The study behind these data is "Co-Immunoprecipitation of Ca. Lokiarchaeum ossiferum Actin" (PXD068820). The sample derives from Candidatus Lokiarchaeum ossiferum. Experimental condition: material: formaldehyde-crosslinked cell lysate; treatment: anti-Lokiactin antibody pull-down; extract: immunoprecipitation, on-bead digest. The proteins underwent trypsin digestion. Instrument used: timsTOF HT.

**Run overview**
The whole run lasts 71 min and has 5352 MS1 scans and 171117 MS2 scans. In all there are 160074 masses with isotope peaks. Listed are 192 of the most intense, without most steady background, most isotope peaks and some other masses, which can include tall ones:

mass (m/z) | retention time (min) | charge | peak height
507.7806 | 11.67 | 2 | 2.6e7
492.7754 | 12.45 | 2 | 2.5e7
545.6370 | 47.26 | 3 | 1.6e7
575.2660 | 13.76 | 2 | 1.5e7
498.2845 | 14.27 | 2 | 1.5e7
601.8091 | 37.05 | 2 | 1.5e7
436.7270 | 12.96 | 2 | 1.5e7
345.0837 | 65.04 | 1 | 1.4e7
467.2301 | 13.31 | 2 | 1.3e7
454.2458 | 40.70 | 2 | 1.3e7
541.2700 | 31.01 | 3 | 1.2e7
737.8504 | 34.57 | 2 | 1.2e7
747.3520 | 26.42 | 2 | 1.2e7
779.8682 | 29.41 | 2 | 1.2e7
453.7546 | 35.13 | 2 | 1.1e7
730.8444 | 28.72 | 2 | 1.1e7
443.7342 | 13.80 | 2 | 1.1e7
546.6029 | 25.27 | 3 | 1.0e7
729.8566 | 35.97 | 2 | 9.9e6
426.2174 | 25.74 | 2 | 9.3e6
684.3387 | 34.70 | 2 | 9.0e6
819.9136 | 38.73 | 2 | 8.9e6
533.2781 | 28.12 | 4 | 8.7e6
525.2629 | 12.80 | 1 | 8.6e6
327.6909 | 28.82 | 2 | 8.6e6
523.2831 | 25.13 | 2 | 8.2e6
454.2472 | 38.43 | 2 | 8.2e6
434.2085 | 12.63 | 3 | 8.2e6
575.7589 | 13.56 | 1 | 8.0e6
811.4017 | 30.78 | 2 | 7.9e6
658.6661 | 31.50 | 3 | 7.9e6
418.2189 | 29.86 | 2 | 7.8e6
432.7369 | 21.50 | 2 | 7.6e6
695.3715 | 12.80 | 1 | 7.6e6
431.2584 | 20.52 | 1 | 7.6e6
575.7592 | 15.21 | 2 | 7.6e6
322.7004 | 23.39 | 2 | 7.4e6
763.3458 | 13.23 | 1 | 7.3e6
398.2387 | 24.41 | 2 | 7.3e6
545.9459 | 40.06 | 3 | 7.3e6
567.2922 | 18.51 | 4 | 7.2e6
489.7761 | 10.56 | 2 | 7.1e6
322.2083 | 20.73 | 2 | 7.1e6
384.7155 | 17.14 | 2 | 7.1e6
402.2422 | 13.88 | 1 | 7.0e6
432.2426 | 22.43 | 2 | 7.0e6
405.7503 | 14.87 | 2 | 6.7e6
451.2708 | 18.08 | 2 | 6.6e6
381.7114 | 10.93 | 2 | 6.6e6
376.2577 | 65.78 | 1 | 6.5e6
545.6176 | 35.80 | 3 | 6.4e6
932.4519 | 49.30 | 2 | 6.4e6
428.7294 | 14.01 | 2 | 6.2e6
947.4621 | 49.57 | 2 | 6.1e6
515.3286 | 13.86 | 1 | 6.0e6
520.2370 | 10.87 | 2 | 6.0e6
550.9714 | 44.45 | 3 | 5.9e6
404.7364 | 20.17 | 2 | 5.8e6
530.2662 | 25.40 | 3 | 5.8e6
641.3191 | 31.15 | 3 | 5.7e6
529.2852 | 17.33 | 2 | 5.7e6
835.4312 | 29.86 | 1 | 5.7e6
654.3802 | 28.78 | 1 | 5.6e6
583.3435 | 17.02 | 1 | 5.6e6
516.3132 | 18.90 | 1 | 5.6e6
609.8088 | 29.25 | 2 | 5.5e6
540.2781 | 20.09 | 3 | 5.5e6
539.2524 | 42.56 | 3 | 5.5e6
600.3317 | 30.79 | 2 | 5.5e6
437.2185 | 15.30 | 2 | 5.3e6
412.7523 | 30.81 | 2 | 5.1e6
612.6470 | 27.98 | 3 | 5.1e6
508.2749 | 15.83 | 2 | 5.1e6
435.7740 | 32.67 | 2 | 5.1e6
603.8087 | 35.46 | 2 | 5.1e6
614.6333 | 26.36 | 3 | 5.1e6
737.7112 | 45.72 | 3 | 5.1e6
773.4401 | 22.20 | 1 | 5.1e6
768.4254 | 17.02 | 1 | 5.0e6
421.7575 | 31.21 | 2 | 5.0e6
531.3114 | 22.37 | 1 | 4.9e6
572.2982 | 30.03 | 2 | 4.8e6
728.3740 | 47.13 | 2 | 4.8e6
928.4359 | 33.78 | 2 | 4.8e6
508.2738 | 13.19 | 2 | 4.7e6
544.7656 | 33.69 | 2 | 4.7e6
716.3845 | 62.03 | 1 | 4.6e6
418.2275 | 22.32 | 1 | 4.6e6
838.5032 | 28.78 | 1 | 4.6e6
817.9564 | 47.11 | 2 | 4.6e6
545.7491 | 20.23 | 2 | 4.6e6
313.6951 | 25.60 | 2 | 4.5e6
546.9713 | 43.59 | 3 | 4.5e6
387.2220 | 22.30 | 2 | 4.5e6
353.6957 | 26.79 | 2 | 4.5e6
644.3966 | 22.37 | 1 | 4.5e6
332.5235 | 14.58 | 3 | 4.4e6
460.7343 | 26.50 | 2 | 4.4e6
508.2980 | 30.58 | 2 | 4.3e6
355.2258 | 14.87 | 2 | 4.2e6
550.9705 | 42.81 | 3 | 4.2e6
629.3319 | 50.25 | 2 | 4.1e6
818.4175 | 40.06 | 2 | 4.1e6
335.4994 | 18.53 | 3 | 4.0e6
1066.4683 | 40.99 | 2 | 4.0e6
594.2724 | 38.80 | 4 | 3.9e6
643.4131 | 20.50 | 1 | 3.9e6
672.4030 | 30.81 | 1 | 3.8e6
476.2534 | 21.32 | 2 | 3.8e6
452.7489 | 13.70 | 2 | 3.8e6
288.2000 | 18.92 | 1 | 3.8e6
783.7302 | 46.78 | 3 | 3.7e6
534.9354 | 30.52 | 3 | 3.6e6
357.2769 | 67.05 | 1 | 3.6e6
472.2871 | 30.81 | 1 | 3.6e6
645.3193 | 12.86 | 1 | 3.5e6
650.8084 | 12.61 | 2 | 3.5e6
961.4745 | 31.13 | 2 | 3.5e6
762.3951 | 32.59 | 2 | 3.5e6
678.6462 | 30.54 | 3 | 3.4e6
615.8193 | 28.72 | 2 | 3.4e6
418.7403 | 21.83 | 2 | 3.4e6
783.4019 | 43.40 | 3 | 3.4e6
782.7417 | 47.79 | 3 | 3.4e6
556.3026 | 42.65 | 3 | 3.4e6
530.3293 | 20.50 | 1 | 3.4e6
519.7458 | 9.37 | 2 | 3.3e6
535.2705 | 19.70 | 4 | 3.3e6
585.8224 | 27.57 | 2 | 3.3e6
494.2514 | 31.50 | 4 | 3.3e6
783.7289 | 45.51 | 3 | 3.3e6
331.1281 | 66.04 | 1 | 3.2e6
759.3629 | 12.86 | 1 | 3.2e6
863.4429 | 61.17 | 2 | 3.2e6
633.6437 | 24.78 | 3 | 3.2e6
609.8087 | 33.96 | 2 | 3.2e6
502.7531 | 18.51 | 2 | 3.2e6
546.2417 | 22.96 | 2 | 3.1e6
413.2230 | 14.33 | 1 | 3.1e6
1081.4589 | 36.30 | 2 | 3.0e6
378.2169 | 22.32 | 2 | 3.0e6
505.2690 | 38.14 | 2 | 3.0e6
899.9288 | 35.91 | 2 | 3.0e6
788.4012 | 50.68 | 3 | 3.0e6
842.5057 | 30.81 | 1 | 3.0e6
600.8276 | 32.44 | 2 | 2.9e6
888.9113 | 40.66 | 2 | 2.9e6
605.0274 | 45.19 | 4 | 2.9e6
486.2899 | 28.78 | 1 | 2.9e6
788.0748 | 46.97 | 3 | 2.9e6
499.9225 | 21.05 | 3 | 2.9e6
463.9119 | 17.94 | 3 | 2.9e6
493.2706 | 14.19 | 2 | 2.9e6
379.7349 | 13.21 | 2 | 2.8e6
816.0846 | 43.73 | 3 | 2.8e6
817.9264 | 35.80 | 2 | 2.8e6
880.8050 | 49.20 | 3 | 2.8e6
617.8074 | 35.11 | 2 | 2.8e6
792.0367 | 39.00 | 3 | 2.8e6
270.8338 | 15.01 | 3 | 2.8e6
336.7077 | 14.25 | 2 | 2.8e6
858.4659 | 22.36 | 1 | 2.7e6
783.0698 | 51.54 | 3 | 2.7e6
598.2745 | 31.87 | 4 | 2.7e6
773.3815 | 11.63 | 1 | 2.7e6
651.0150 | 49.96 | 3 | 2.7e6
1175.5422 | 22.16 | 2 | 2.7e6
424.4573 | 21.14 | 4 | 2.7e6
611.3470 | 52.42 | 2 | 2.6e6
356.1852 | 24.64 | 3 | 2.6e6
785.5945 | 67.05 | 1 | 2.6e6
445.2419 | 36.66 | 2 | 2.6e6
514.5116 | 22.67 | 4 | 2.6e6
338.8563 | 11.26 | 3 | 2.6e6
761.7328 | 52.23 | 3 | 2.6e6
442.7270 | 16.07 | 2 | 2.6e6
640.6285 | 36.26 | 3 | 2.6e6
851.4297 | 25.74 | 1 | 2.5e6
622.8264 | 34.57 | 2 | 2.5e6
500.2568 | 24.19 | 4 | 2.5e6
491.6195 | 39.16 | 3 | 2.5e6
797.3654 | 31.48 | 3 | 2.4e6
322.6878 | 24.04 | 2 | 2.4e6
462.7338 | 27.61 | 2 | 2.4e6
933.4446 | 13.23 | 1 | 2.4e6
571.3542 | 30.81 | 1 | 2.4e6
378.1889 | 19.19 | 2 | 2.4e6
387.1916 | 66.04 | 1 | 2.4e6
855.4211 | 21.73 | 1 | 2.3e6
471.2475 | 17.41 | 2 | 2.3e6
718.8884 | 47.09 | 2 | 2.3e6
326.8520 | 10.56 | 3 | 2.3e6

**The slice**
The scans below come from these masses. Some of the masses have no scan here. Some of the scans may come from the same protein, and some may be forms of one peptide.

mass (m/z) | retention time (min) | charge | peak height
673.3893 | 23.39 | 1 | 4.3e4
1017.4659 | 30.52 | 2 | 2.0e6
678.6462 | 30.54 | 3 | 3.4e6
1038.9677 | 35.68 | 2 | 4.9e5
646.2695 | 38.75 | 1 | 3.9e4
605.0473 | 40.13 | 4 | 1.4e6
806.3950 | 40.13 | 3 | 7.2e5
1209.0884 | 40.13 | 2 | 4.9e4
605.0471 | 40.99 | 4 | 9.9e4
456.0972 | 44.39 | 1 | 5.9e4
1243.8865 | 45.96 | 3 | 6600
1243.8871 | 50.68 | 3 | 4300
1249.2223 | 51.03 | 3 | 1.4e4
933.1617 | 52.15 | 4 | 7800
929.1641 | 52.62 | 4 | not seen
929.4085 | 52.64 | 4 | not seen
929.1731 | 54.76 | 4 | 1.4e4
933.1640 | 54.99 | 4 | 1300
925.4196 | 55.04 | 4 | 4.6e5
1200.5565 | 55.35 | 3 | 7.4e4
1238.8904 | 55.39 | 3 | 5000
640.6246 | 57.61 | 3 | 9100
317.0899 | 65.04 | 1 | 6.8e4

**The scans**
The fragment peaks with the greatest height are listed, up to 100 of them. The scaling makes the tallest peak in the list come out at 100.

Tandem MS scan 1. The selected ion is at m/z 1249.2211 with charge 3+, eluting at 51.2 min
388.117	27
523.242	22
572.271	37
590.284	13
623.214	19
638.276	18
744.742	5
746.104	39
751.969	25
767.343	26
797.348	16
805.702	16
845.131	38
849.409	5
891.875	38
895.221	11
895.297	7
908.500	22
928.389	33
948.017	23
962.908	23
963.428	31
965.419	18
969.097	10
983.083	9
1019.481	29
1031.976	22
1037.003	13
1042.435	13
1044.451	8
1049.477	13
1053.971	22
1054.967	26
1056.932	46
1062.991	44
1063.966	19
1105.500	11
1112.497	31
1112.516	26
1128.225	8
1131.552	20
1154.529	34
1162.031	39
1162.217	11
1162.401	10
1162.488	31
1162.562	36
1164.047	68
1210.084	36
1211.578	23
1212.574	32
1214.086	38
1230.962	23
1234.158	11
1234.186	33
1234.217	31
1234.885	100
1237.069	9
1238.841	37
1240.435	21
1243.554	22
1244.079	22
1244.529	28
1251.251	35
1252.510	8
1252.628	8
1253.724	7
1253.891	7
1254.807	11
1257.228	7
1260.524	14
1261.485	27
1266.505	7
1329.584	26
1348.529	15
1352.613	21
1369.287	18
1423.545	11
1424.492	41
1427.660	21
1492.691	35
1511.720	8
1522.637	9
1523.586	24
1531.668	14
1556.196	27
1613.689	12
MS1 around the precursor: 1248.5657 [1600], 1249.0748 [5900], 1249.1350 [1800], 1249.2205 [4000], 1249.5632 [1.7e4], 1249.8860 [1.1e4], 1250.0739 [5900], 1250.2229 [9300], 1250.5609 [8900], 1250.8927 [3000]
Leading candidate: MYFLTAHHC[+57.0215]GM[+15.9949]GTASTAASIVVYW[+31.9898]NYQNSTC[+57.0215]R - 20%; M[+15.9949]YFLTAHHC[+57.0215]GMGTASTAASIVVYW[+31.9898]NYQNSTC[+57.0215]R - 10%; other - 70%
These differ only in where the modification sits.
Annotation for the leading candidate:
| m/z | ion |
|---|---|
| 891.875 | b16^2 |
| 928.389 | y7 |
| 962.908 | b18^2 |
| 1042.435 | y8 |
| 1053.971 | b20-18^2 |
| 1112.497 | b21^2 |
| 1162.031 | b22^2 |
| 1243.554 | b23^2 |
| 1260.524 | y9 |
| 1352.613 | b24^2 |
| 1423.545 | y10 |
| 1522.637 | y11 |

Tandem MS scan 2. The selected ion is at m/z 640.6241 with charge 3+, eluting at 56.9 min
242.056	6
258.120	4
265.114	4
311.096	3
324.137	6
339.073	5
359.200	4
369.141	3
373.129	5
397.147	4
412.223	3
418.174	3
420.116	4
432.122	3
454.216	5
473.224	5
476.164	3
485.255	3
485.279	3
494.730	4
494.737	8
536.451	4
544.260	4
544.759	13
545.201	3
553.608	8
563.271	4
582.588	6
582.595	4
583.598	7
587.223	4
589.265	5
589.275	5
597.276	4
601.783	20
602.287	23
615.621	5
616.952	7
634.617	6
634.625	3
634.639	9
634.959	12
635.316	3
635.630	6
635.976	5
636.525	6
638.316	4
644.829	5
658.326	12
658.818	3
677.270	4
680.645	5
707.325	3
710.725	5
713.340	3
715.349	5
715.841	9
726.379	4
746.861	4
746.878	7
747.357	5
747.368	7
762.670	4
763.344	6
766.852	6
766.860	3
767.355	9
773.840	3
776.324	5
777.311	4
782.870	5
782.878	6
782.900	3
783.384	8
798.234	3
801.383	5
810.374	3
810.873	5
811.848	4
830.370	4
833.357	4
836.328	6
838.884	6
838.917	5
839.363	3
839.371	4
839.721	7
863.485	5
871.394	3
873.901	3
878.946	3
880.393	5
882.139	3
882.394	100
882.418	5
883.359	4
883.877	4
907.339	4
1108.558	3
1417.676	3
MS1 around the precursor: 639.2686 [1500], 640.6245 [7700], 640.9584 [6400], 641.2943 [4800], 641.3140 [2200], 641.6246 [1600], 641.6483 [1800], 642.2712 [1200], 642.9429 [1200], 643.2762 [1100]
Leading candidate: GVSGSCNIDVVCPEGDGRR - 99%
Annotation:
| m/z | ion |
|---|---|
| 418.174 | internal SCNI |
| 485.255 | y4-18 |
| 494.737 | y9^2 |
| 587.223 | b7-18 |
| 601.783 | y11^2 |
| 602.287 | y11^2 M+1 |
| 634.625 | parent-18^3 |
| 634.959 | parent-17^3 |
| 658.326 | y12^2 |
| 715.349 | y13^2 |
| 766.852 | y14^2 |
| 767.355 | y14^2 M+1 |
| 810.374 | y15^2 |
| 810.873 | y15^2 M+1 |
| 830.370 | y16-17^2 |
| 833.357 | b9 |
| 838.884 | y16^2 |
| 871.394 | y8-18 |
| 882.394 | y17^2 |

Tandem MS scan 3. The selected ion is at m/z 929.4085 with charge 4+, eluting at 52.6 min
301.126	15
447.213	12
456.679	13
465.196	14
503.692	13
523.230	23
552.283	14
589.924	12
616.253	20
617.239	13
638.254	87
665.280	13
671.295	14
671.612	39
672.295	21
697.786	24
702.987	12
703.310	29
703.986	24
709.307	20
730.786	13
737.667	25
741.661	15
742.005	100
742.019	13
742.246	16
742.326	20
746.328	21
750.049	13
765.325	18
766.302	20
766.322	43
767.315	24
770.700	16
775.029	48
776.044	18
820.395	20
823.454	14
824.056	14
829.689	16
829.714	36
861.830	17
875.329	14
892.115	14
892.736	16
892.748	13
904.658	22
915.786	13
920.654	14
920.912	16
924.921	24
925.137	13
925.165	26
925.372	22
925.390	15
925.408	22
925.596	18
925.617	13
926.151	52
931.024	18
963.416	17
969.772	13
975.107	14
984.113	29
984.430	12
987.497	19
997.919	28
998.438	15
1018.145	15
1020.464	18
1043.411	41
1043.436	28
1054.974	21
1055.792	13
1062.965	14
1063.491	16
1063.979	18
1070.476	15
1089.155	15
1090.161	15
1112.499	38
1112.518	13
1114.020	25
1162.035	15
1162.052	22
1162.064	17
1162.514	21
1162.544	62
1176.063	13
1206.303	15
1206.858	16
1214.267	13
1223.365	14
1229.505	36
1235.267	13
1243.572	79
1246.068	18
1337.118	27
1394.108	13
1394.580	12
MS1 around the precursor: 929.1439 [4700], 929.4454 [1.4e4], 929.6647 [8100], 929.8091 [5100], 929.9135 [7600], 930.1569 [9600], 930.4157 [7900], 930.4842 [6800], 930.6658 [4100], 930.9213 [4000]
Leading candidate: MYFLTAHHC[+57.0215]GM[+15.9949]GTASTAASIVVYWNYQN[+0.9840]STC[+57.0215]R - 55%; M[+15.9949]YFLTAHHC[+57.0215]GMGTASTAASIVVYWNYQN[+0.9840]STC[+57.0215]R - 25%; MYFLTAH[+15.9949]HC[+57.0215]GMGTASTAASIVVYWNYQN[+0.9840]STC[+57.0215]R - 5%; MYFLTAHH[+15.9949]C[+57.0215]GMGTASTAASIVVYWNYQN[+0.9840]STC[+57.0215]R - 5%
These differ only in where the modification sits.
Annotation for the leading candidate:
| m/z | ion |
|---|---|
| 447.213 | internal TAHH |
| 456.679 | y7-17^2 |
| 465.196 | y7^2 |
| 523.230 | y4 |
| 638.254 | y5 |
| 671.295 | b19^3 |
| 742.005 | b21^3 |
| 746.328 | y11^2 |
| 766.322 | y6 |
| 775.029 | b22^3 |
| 924.921 | parent-18^4 |
| 925.165 | parent-17^4 |
| 925.408 | parent-17^4 M+1 |
| 1020.464 | y27^3 |
| 1043.411 | y8 |
| 1062.965 | b20^2 |
| 1112.499 | b21^2 |
| 1162.035 | b22^2 |
| 1229.505 | y9 |
| 1243.572 | b23^2 |

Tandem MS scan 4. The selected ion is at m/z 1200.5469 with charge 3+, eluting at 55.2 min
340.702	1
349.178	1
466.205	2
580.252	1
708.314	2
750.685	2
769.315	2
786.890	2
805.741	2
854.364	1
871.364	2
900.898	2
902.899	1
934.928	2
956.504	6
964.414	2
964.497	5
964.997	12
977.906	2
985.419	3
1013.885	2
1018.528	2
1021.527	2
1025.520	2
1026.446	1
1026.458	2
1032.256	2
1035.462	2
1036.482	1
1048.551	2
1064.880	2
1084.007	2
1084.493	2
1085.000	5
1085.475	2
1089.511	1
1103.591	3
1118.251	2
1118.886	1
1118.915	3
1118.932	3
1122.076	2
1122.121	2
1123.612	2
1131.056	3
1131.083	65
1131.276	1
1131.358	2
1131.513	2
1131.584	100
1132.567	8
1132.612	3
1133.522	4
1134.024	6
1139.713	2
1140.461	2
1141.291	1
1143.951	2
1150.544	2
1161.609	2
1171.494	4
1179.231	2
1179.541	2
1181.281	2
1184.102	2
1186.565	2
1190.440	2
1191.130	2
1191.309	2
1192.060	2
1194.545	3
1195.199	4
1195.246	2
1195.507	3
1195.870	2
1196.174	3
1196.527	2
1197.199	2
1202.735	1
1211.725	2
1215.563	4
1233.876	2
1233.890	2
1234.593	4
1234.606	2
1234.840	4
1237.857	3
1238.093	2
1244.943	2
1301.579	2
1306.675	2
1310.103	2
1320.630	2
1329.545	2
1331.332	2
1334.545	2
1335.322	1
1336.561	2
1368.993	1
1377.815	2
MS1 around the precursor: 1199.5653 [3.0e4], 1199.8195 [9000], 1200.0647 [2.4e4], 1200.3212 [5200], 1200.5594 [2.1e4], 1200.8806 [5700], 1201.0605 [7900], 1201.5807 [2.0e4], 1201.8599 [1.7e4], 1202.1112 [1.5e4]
Leading candidate: M[+15.9949]YFLTAHHCGMGTASTAASIVVYWNYQNSTCR - 65%; MYFLTAHHCGM[+15.9949]GTASTAASIVVYWNYQNSTCR - 20%; other - 15%
These differ only in where the modification sits.
Annotation for the leading candidate:
| m/z | ion |
|---|---|
| 466.205 | y4 |
| 580.252 | y5 |
| 708.314 | y6 |
| 769.315 | b14^2 |
| 854.364 | b16-18^2 |
| 871.364 | y7 |
| 977.906 | b19^2 |
| 985.419 | y8 |
| 1084.007 | b21^2 |
| 1133.522 | b22^2 |
| 1134.024 | b22^2 M+1 |
| 1171.494 | y9 |
| 1194.545 | parent-18^3 |
| 1334.545 | y10 |

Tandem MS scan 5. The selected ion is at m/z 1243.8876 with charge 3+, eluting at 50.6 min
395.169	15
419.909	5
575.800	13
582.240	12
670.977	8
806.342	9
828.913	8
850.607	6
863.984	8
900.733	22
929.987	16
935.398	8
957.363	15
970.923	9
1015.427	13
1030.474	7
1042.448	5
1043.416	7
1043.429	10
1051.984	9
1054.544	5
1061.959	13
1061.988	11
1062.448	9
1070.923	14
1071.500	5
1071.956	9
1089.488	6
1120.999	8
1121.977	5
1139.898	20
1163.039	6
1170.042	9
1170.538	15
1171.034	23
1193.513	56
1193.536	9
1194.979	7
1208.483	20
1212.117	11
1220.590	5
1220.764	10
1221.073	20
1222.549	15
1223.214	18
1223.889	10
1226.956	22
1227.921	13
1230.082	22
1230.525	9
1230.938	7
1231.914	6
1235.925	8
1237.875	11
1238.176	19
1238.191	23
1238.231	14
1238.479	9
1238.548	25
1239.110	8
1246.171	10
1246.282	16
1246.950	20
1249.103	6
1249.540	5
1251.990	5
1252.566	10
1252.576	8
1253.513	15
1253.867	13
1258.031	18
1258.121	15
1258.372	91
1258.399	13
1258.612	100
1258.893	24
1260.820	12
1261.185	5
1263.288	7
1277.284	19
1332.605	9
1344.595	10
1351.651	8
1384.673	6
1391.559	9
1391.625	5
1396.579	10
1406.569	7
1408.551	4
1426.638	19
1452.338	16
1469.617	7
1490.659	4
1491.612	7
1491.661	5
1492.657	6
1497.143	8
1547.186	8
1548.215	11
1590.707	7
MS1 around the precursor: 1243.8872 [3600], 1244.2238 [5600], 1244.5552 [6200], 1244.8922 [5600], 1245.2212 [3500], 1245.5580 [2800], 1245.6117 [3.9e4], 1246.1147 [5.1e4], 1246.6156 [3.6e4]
Leading candidate: M[+15.9949]YFLTAHHC[+57.0215]GM[+15.9949]GTASTAASIVVYWNYQNSTC[+57.0215]R - 20%; MYFLTAH[+15.9949]HC[+57.0215]GM[+15.9949]GTASTAASIVVYWNYQNSTC[+57.0215]R - 5%; MYFLTAHH[+15.9949]C[+57.0215]GM[+15.9949]GTASTAASIVVYWNYQNSTC[+57.0215]R - 5%; other - 70%
These differ only in where the modification sits.
Annotation for the leading candidate:
| m/z | ion |
|---|---|
| 935.398 | b17^2 |
| 970.923 | b18^2 |
| 1042.448 | y8 |
| 1051.984 | y18-17^2 |
| 1061.959 | b20-18^2 |
| 1170.042 | b22^2 |
| 1170.538 | b22^2 M+1 |
| 1171.034 | b22^2 M+2 |
| 1237.875 | parent-18^3 |
| 1238.191 | parent-17^3 |
| 1344.595 | b24^2 |
| 1391.559 | y10 |
| 1490.659 | y11 |
| 1491.661 | y11 M+1 |
| 1492.657 | y11 M+2 |
| 1547.186 | b27^2 |

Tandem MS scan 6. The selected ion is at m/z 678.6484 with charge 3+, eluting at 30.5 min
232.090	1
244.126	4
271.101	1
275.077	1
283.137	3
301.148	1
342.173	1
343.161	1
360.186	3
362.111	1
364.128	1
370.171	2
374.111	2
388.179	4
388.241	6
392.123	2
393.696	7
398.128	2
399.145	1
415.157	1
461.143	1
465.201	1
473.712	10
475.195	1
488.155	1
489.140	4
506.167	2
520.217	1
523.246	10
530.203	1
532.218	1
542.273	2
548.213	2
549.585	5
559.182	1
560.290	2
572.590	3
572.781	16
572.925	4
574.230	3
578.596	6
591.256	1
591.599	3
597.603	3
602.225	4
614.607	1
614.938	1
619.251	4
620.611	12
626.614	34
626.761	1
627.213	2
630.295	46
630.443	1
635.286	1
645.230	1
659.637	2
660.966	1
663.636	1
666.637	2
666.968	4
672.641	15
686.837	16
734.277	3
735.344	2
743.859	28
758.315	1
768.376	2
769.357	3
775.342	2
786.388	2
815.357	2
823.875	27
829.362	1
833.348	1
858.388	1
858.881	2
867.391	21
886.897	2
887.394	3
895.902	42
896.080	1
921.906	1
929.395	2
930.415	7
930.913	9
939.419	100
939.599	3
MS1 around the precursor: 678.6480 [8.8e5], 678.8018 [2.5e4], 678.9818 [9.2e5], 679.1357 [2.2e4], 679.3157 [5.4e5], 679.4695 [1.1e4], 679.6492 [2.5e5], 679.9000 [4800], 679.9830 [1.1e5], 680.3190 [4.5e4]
Compared with scan 2, this peptide measures about 114.07 Da heavier. Shifted by that mass, divided by the ion's charge: scan 2's y14^2 to 823.875, y15^2 to 867.391, y16^2 to 895.902, y17^2 to 939.419.
Leading candidate: GVSGSC[+57.0215]NIDVVC[+57.0215]PEGDGRR - 99%
Annotation:
| m/z | ion |
|---|---|
| 244.126 | b3 |
| 283.137 | b4-18 |
| 301.148 | b4 |
| 343.161 | internal NID |
| 360.186 | a5 |
| 362.111 | internal SC[+57.0215]N |
| 370.171 | b5-18 |
| 388.179 | b5 |
| 388.241 | y3 |
| 392.123 | internal SGSC[+57.0215] |
| 393.696 | y7^2 |
| 465.201 | y8-17^2 |
| 473.712 | y8^2 |
| 475.195 | internal SC[+57.0215]NI |
| 520.217 | a6 |
| 523.246 | y9^2 |
| 530.203 | b6-18 |
| 548.213 | b6 |
| 560.290 | y5 |
| 572.781 | y10^2 |
| 597.603 | y16^3 |
| 626.614 | y17^3 |
| 630.295 | y11^2 |
| 645.230 | b7-17 |
| 659.637 | y18^3 |
| 672.641 | parent-18^3 |
| 686.837 | y12^2 |
| 735.344 | y13-17^2 |
| 743.859 | y13^2 |
| 758.315 | b8-17 |
| 768.376 | y7-18 |
| 769.357 | y7-17 |
| 775.342 | b8 |
| 786.388 | y7 |
| 815.357 | y14-17^2 |
| 823.875 | y14^2 |
| 858.388 | y15-18^2 |
| 858.881 | y15-17^2 |
| 867.391 | y15^2 |
| 886.897 | y16-18^2 |
| 887.394 | y16-17^2 |
| 895.902 | y16^2 |
| 929.395 | y8-17 |
| 930.415 | b18^2 |
| 930.913 | b18^2 M+1 |
| 939.419 | y17^2 |

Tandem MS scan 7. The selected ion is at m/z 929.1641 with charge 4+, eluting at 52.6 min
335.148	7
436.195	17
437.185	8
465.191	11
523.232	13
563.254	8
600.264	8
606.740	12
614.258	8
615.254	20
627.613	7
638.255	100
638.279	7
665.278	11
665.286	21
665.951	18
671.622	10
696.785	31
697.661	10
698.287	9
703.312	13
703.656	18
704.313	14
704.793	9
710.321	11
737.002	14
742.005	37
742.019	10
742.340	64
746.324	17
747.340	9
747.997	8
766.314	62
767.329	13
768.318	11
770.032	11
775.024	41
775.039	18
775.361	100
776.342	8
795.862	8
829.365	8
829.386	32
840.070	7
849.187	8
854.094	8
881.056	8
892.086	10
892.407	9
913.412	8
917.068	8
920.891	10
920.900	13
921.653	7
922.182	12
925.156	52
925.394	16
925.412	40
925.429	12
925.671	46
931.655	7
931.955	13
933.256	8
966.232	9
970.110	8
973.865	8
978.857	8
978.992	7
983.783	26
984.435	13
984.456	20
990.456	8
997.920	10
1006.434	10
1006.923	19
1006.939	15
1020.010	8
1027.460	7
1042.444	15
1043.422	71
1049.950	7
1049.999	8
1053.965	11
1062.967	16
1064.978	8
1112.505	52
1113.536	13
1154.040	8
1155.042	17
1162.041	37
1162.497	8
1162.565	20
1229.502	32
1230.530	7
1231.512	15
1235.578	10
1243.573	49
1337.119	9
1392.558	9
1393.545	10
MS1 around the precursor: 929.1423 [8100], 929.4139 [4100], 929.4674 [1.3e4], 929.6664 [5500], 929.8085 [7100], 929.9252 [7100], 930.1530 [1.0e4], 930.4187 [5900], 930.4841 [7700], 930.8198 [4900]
Leading candidate: MYFLTAHHC[+57.0215]GM[+15.9949]GTASTAASIVVYWNYQNSTC[+57.0215]R - 30%; M[+15.9949]YFLTAHHC[+57.0215]GMGTASTAASIVVYWNYQNSTC[+57.0215]R - 5%; other - 65%
These differ only in where the modification sits.
Annotation for the leading candidate:
| m/z | ion |
|---|---|
| 335.148 | y2 |
| 436.195 | y3 |
| 523.232 | y4 |
| 742.005 | b21^3 |
| 742.340 | b21^3 M+1 |
| 775.024 | b22^3 |
| 775.361 | b22^3 M+1 |
| 829.386 | b23^3 |
| 983.783 | b26^3 |
| 1006.434 | b19^2 |
| 1006.939 | b19^2 M+1 |
| 1042.444 | y8 |
| 1053.965 | b20-18^2 |
| 1062.967 | b20^2 |
| 1112.505 | b21^2 |
| 1162.041 | b22^2 |
| 1243.573 | b23^2 |

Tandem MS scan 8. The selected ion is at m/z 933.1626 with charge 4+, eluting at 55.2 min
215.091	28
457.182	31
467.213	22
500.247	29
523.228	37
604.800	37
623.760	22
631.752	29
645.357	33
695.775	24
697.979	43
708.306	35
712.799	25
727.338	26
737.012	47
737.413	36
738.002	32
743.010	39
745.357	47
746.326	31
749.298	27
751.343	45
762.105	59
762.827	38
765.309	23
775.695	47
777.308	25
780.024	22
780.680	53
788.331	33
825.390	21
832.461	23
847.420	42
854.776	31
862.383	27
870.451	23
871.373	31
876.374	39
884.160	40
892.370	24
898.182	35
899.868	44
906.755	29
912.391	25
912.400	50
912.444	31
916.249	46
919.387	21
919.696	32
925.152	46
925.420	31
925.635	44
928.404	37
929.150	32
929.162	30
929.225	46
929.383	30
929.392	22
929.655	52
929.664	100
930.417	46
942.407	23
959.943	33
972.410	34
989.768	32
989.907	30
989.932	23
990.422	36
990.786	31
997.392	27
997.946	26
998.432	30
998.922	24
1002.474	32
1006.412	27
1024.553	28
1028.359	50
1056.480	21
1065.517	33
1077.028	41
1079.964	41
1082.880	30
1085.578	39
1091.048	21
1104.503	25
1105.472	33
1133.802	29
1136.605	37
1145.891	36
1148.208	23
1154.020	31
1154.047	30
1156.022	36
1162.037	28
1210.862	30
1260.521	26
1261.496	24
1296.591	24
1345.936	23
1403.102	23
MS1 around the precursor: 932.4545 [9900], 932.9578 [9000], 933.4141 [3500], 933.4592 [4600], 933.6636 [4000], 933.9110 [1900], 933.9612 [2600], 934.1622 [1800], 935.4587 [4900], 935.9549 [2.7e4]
Leading candidate: no peptide assigned

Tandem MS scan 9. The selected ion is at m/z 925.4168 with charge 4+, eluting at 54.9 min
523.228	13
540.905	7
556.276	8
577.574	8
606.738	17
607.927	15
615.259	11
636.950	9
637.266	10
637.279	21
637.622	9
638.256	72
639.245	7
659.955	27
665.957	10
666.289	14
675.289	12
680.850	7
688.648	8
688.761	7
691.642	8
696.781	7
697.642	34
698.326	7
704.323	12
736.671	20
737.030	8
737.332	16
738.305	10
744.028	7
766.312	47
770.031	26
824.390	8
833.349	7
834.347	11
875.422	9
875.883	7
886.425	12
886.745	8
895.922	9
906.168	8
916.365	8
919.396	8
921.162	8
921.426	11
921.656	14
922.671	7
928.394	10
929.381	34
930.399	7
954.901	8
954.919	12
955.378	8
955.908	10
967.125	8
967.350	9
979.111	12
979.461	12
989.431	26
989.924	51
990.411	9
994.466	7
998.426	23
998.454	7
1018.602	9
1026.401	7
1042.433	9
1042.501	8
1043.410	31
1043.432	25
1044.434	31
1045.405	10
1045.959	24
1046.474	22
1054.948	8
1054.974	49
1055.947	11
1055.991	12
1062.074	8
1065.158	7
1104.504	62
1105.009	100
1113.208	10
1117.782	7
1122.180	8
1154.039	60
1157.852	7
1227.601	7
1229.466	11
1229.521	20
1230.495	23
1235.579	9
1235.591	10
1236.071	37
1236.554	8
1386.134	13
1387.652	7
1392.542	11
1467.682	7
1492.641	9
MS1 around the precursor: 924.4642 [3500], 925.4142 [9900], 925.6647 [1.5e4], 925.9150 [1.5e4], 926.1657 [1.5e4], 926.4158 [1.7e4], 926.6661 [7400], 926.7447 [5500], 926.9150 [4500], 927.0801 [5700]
Leading candidate: MYFLTAHHC[+57.0215]GMGTASTAASIVVYWNYQN[+0.9840]STC[+57.0215]R - 70%; MYFLTAHHC[+57.0215]GMGTASTAASIVVYWNYQ[+0.9840]NSTC[+57.0215]R - 15%
These differ only in where the modification sits.
Annotation for the leading candidate:
| m/z | ion |
|---|---|
| 523.228 | y4 |
| 606.738 | y9-17^2 |
| 615.259 | y9^2 |
| 636.950 | b18^3 |
| 638.256 | y5 |
| 665.957 | b19^3 |
| 666.289 | b11-18^2 |
| 675.289 | b11^2 |
| 696.781 | y10^2 |
| 736.671 | b21^3 |
| 766.312 | y6 |
| 833.349 | b15^2 |
| 895.922 | y14^2 |
| 919.396 | b17^2 |
| 921.162 | parent-17^4 |
| 929.381 | y7 |
| 954.919 | b18^2 |
| 989.431 | b19-18^2 |
| 989.924 | b19-18^2 M+1 |
| 998.426 | b19^2 |
| 1026.401 | y8-17 |
| 1043.432 | y8 |
| 1044.434 | y8 M+1 |
| 1045.959 | b20-18^2 |
| 1054.974 | b20^2 |
| 1104.504 | b21^2 |
| 1105.009 | b21^2 M+1 |
| 1122.180 | b30^3 |
| 1154.039 | b22^2 |
| 1229.521 | y9 |
| 1235.579 | b23^2 |
| 1392.542 | y10 |

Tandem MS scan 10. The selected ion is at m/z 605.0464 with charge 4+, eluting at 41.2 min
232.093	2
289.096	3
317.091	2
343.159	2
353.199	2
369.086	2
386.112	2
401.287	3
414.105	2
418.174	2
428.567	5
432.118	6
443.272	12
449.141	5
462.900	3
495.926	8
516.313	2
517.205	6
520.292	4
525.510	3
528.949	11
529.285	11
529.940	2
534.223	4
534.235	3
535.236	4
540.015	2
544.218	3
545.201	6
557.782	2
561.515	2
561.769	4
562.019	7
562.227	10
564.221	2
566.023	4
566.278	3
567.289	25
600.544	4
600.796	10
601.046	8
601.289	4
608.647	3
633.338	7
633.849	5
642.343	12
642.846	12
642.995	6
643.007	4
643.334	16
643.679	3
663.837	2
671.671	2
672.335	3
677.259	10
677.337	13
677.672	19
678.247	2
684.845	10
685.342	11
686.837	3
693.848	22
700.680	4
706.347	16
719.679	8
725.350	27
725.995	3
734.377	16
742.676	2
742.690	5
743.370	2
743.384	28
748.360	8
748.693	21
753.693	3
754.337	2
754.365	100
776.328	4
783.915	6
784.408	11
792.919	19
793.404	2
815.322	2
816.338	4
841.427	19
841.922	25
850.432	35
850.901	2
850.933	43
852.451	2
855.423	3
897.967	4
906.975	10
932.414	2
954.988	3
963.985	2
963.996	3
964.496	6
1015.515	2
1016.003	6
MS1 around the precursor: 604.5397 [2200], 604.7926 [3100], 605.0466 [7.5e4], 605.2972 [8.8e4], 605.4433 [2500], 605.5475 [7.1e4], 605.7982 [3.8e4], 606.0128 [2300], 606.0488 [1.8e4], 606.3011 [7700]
Relative to scan 2, the neutral mass is about 497.31 Da heavier. Shifted by that mass, divided by the ion's charge: that scan's y9^2 to 743.384 (y13^2 here), y11^2 to 850.432 (y15^2 here), y12^2 to 906.975 (y16^2 here), y13^2 to 963.996 (y17^2 here), y14^2 to 1015.515 (y18^2 here).
Leading candidate: GVSGSCNIDVVCPEGDGRRDIIR - 99%
Annotation:
| m/z | ion |
|---|---|
| 232.093 | internal SGS |
| 343.159 | internal NID |
| 353.199 | y9^3 |
| 401.287 | y3 |
| 418.174 | internal SCNI |
| 428.567 | y11^3 |
| 443.272 | y7^2 |
| 462.900 | y12^3 |
| 495.926 | y13^3 |
| 516.313 | y4 |
| 520.292 | y9-18^2 |
| 528.949 | y14^3 |
| 529.285 | y14^3 M+1 |
| 566.023 | y21^4 |
| 566.278 | y21^4 M+1 |
| 567.289 | y15^3 |
| 600.544 | parent-18^4 |
| 600.796 | parent-17^4 |
| 601.046 | parent-17^4 M+1 |
| 633.338 | y11-18^2 |
| 642.343 | y11^2 |
| 642.846 | y11^2 M+1 |
| 642.995 | y17^3 |
| 677.337 | y18^3 |
| 677.672 | y18^3 M+1 |
| 684.845 | y12-18^2 |
| 685.342 | y12-17^2 |
| 693.848 | y12^2 |
| 706.347 | y19^3 |
| 725.350 | y20^3 |
| 734.377 | y13-18^2 |
| 743.384 | y13^2 |
| 748.360 | b22^3 |
| 748.693 | b22^3 M+1 |
| 754.365 | y21^3 |
| 783.915 | y14-18^2 |
| 784.408 | y14-17^2 |
| 792.919 | y14^2 |
| 841.427 | y15-18^2 |
| 841.922 | y15-17^2 |
| 850.432 | y15^2 |
| 850.933 | y15^2 M+1 |
| 897.967 | y16-18^2 |
| 906.975 | y16^2 |
| 932.414 | b10 |
| 954.988 | y17-18^2 |
| 963.996 | y17^2 |
| 964.496 | y17^2 M+1 |
| 1015.515 | y18^2 |

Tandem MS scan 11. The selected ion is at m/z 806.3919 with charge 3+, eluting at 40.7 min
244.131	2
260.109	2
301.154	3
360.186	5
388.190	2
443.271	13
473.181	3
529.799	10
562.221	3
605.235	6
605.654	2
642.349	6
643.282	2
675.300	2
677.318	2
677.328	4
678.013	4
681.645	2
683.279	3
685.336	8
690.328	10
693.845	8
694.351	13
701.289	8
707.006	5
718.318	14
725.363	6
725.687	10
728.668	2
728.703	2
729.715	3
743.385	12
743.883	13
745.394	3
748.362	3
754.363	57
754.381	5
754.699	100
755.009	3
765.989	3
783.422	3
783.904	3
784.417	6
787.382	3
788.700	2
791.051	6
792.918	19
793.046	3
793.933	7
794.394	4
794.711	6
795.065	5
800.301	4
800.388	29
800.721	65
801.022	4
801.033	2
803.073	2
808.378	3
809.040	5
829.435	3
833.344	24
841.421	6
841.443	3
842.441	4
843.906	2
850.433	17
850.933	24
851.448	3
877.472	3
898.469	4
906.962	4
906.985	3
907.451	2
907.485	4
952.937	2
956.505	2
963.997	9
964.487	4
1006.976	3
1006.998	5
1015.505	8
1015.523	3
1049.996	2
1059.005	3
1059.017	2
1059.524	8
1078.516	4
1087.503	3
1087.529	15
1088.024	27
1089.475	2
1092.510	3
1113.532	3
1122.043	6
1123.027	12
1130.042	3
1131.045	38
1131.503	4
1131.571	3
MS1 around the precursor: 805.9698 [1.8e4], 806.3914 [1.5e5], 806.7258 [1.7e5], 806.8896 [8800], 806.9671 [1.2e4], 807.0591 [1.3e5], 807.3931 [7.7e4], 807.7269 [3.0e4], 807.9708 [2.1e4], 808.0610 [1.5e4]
The same neutral mass as scan 10, at another charge. Recurring here: scan 10's y12^2, y13^2, y14^2, y15^2, y16^2, y17^2, y18^2 and y21^3.
Leading candidate: GVSGSCNIDVVCPEGDGRRDIIR - 99%
Annotation:
| m/z | ion |
|---|---|
| 244.131 | b3 |
| 301.154 | b4 |
| 360.186 | a5 |
| 388.190 | b5 |
| 443.271 | y7^2 |
| 473.181 | b6-18 |
| 605.235 | b7 |
| 642.349 | y11^2 |
| 685.336 | y12-17^2 |
| 690.328 | a8 |
| 693.845 | y12^2 |
| 694.351 | y12^2 M+1 |
| 701.289 | b8-17 |
| 718.318 | b8 |
| 743.385 | y13^2 |
| 743.883 | y13^2 M+1 |
| 754.363 | y21^3 |
| 754.699 | y21^3 M+1 |
| 783.904 | y14-18^2 |
| 784.417 | y14-17^2 |
| 792.918 | y14^2 |
| 800.388 | parent-18^3 |
| 800.721 | parent-17^3 |
| 833.344 | b9 |
| 841.421 | y15-18^2 |
| 850.433 | y15^2 |
| 850.933 | y15^2 M+1 |
| 898.469 | y16-17^2 |
| 906.962 | y16^2 |
| 963.997 | y17^2 |
| 1006.976 | y18-17^2 |
| 1015.505 | y18^2 |
| 1049.996 | y19-18^2 |
| 1059.017 | y19^2 |
| 1078.516 | y20-18^2 |
| 1087.529 | y20^2 |
| 1088.024 | y20^2 M+1 |
| 1113.532 | b22-17^2 |
| 1122.043 | b22^2 |
| 1131.045 | y21^2 |

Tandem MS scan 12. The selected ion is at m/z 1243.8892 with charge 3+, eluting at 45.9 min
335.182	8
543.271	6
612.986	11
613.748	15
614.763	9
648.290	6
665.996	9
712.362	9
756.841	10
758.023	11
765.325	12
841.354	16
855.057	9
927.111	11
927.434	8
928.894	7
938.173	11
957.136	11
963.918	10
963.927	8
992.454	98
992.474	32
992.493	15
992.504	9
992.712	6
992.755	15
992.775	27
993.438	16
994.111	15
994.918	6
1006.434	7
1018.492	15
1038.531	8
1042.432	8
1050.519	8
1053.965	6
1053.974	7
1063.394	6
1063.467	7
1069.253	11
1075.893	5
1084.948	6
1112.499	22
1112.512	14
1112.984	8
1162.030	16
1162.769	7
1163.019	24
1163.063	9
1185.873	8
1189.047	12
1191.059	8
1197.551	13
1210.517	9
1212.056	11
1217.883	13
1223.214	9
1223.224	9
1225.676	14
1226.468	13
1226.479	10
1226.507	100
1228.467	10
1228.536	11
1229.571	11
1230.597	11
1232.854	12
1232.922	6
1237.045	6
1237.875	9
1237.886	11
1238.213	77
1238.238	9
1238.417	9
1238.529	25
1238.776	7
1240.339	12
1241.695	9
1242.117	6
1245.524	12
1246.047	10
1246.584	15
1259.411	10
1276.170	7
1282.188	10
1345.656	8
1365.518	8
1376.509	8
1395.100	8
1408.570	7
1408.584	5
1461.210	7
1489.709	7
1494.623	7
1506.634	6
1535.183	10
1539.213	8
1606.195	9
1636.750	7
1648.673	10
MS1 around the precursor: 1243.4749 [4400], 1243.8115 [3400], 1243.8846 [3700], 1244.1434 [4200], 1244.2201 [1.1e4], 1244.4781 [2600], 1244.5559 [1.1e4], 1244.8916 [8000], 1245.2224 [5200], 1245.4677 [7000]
Leading candidate: no reliable match

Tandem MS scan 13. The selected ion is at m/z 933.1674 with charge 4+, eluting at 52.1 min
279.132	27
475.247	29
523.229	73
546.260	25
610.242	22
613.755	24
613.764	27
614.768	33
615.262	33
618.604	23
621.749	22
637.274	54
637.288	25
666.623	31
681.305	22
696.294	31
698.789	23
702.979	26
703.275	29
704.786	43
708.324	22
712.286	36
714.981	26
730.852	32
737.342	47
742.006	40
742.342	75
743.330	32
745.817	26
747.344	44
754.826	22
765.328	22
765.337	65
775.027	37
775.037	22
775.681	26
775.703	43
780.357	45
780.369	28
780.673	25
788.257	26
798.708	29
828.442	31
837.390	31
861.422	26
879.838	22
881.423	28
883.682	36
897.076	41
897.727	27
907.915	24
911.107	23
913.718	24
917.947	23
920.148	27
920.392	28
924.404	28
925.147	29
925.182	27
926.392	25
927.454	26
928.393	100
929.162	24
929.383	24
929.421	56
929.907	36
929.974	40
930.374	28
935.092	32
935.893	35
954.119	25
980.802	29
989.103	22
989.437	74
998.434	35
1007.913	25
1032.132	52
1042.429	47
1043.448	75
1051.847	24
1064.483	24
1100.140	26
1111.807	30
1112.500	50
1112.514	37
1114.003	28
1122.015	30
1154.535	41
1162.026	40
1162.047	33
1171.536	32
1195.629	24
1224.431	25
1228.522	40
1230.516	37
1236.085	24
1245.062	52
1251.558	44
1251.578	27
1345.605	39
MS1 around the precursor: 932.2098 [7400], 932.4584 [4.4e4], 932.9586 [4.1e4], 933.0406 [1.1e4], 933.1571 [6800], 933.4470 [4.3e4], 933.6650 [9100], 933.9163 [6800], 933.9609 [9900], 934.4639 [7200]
Leading candidate: not identified

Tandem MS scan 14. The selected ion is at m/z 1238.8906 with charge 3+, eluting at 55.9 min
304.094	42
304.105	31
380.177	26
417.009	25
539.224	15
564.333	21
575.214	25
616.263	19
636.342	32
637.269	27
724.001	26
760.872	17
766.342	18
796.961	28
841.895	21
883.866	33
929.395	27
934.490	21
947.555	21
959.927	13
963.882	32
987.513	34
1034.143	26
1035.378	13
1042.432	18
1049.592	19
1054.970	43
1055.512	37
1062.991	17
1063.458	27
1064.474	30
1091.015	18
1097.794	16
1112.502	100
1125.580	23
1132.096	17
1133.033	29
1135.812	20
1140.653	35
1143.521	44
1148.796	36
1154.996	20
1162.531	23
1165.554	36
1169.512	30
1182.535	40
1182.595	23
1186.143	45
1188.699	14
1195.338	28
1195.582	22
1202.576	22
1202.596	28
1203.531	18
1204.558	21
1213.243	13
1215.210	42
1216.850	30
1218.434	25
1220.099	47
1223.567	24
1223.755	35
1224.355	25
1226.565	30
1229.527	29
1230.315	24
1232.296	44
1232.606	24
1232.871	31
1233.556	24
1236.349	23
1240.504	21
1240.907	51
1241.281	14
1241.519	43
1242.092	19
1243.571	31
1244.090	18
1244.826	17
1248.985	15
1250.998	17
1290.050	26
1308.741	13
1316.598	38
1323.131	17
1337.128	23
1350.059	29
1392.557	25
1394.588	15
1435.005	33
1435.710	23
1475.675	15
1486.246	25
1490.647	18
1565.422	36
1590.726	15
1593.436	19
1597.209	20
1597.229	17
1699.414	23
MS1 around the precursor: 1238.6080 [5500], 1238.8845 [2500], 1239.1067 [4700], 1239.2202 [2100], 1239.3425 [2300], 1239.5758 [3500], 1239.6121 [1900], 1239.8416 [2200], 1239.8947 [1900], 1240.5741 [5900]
Leading candidate: M[+15.9949]YFLTAHHC[+57.0215]GMGTASTAASIVVYWNYQNSTC[+57.0215]R with an M+1 precursor - 35%; other - 65%
Annotation:
| m/z | ion |
|---|---|
| 637.269 | y5 |
| 1042.432 | y8 |
| 1112.502 | b21^2 |
| 1232.871 | parent-17^3 |
| 1243.571 | b23^2 |
| 1490.647 | y11 |

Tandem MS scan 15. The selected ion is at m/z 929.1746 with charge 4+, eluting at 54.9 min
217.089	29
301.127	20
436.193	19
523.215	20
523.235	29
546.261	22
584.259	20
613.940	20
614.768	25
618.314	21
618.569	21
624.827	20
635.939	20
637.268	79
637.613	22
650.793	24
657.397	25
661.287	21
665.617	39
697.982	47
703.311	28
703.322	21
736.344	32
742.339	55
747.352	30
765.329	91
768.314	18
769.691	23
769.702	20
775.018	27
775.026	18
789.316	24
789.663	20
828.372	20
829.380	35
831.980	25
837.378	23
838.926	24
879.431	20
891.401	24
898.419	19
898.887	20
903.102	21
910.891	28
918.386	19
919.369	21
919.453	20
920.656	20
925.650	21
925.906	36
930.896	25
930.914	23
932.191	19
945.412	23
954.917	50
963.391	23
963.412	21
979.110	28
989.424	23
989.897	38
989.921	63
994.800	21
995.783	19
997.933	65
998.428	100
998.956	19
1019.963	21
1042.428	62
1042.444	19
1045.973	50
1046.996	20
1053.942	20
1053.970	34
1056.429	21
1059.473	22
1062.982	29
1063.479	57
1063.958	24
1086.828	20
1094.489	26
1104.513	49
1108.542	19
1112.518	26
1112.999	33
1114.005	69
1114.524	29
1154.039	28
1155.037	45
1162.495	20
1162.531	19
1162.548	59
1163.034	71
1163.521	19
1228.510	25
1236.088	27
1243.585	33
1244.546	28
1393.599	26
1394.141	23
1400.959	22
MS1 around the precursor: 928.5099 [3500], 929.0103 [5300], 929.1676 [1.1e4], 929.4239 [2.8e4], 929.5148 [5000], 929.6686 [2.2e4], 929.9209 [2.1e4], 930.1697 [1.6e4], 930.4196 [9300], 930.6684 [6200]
Leading candidate: MYFLTAHHC[+57.0215]GMGTASTAASIVVYW[+15.9949]NYQNSTC[+57.0215]R - 30%; other - 70%
Annotation:
| m/z | ion |
|---|---|
| 436.193 | y3 |
| 523.235 | y4 |
| 637.268 | y5 |
| 765.329 | y6 |
| 769.691 | b22^3 |
| 891.401 | b24^3 |
| 954.917 | b18^2 |
| 989.424 | b19-18^2 |
| 998.428 | b19^2 |
| 1042.444 | y8 |
| 1045.973 | b20-18^2 |
| 1059.473 | y18-18^2 |
| 1104.513 | b21^2 |
| 1154.039 | b22^2 |

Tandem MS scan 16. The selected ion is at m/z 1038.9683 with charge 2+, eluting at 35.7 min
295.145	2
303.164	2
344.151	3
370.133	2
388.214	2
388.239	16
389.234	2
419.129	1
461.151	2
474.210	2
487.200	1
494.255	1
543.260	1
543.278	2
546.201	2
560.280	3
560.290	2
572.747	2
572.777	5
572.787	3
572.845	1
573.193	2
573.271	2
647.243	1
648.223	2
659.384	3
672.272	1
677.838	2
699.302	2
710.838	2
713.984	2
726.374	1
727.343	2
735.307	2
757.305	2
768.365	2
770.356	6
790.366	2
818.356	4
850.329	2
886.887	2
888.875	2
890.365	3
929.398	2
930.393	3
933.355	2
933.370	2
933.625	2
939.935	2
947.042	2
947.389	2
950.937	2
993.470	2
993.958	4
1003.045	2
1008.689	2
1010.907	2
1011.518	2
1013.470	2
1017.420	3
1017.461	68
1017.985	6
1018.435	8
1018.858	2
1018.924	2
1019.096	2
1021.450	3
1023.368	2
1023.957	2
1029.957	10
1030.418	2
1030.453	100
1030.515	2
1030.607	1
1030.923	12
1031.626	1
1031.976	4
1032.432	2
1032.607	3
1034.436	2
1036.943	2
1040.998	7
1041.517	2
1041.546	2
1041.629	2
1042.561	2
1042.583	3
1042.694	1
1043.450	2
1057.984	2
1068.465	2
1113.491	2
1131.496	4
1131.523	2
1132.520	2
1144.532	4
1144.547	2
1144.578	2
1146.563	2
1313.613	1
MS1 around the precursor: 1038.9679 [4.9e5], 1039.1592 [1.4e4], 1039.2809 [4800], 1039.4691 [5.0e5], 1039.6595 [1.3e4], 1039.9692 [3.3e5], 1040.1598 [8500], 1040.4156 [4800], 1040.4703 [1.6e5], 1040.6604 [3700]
Leading candidate: [+43.0058]-GVSGSC[+57.0215]NIDVVC[+57.0215]PEGDGRR - 40%; other - 60%
Annotation:
| m/z | ion |
|---|---|
| 344.151 | b4 |
| 388.239 | y3 |
| 543.260 | y5-17 |
| 560.290 | y5 |
| 572.777 | y10^2 |
| 677.838 | y12-18^2 |
| 768.365 | y7-18 |
| 818.356 | b8 |
| 886.887 | y16-18^2 |
| 929.398 | y8-17 |
| 930.393 | y17-18^2 |
| 933.370 | b9 |
| 1029.957 | parent-18^2 |
| 1030.453 | parent-17^2 |
| 1032.432 | b10 |
| 1113.491 | b11-18 |
| 1131.523 | b11 |
| 1132.520 | b11 M+1 |
| 1144.547 | y10 |

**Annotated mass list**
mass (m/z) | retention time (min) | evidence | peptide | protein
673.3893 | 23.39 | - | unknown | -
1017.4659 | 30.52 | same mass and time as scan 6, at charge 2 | GVSGSC[+57.0215]NIDVVC[+57.0215]PEGDGRR | Protease 1 (P15636) of Achromobacter lyticus, a contaminant
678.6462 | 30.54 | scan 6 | GVSGSC[+57.0215]NIDVVC[+57.0215]PEGDGRR | Protease 1 (P15636) of Achromobacter lyticus, a contaminant
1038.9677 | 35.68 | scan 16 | [+43.0058]-GVSGSC[+57.0215]NIDVVC[+57.0215]PEGDGRR (only a guess) | Protease 1 (P15636) of Achromobacter lyticus, a contaminant, if the peptide is right
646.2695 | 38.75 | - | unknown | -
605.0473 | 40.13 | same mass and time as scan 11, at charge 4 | GVSGSCNIDVVCPEGDGRRDIIR | Protease 1 (P15636) of Achromobacter lyticus, a contaminant
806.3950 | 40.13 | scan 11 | GVSGSCNIDVVCPEGDGRRDIIR | Protease 1 (P15636) of Achromobacter lyticus, a contaminant
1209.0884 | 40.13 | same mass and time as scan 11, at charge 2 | GVSGSCNIDVVCPEGDGRRDIIR | Protease 1 (P15636) of Achromobacter lyticus, a contaminant
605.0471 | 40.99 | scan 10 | GVSGSCNIDVVCPEGDGRRDIIR | Protease 1 (P15636) of Achromobacter lyticus, a contaminant
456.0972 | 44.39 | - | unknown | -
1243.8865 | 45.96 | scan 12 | unknown | -
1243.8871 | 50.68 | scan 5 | M[+15.9949]YFLTAHHC[+57.0215]GM[+15.9949]GTASTAASIVVYWNYQNSTC[+57.0215]R (only a guess) | Protease 1 (P15636) of Achromobacter lyticus, a contaminant, if the peptide is right
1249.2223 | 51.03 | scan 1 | MYFLTAHHC[+57.0215]GM[+15.9949]GTASTAASIVVYW[+31.9898]NYQNSTC[+57.0215]R (only a guess) | Protease 1 (P15636) of Achromobacter lyticus, a contaminant, if the peptide is right
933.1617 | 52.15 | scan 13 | unknown | -
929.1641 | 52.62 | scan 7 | MYFLTAHHC[+57.0215]GM[+15.9949]GTASTAASIVVYWNYQNSTC[+57.0215]R (only a guess) | Protease 1 (P15636) of Achromobacter lyticus, a contaminant, if the peptide is right
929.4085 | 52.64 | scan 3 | MYFLTAHHC[+57.0215]GM[+15.9949]GTASTAASIVVYWNYQN[+0.9840]STC[+57.0215]R (site uncertain) | Protease 1 (P15636) of Achromobacter lyticus, a contaminant
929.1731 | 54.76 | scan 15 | MYFLTAHHC[+57.0215]GMGTASTAASIVVYW[+15.9949]NYQNSTC[+57.0215]R (only a guess) | Protease 1 (P15636) of Achromobacter lyticus, a contaminant, if the peptide is right
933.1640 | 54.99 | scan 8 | unknown | -
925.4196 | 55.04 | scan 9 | MYFLTAHHC[+57.0215]GMGTASTAASIVVYWNYQN[+0.9840]STC[+57.0215]R (site uncertain) | Protease 1 (P15636) of Achromobacter lyticus, a contaminant
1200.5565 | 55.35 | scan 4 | M[+15.9949]YFLTAHHCGMGTASTAASIVVYWNYQNSTCR (site uncertain) | Protease 1 (P15636) of Achromobacter lyticus, a contaminant
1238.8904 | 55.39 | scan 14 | M[+15.9949]YFLTAHHC[+57.0215]GMGTASTAASIVVYWNYQNSTC[+57.0215]R with an M+1 precursor (only a guess) | Protease 1 (P15636) of Achromobacter lyticus, a contaminant, if the peptide is right
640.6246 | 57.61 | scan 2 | GVSGSCNIDVVCPEGDGRR | Protease 1 (P15636) of Achromobacter lyticus, a contaminant
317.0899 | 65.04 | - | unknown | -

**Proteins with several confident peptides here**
- Scans 2, 3, 4, 6, 9, 10 and 11: 3 peptides of Protease 1 (P15636, Achromobacter lyticus), a common contaminant. These scans cover residues 206-228 and 255-286 of its 653 residues. Scans 1, 5, 7, 14, 15 and 16 may belong here too.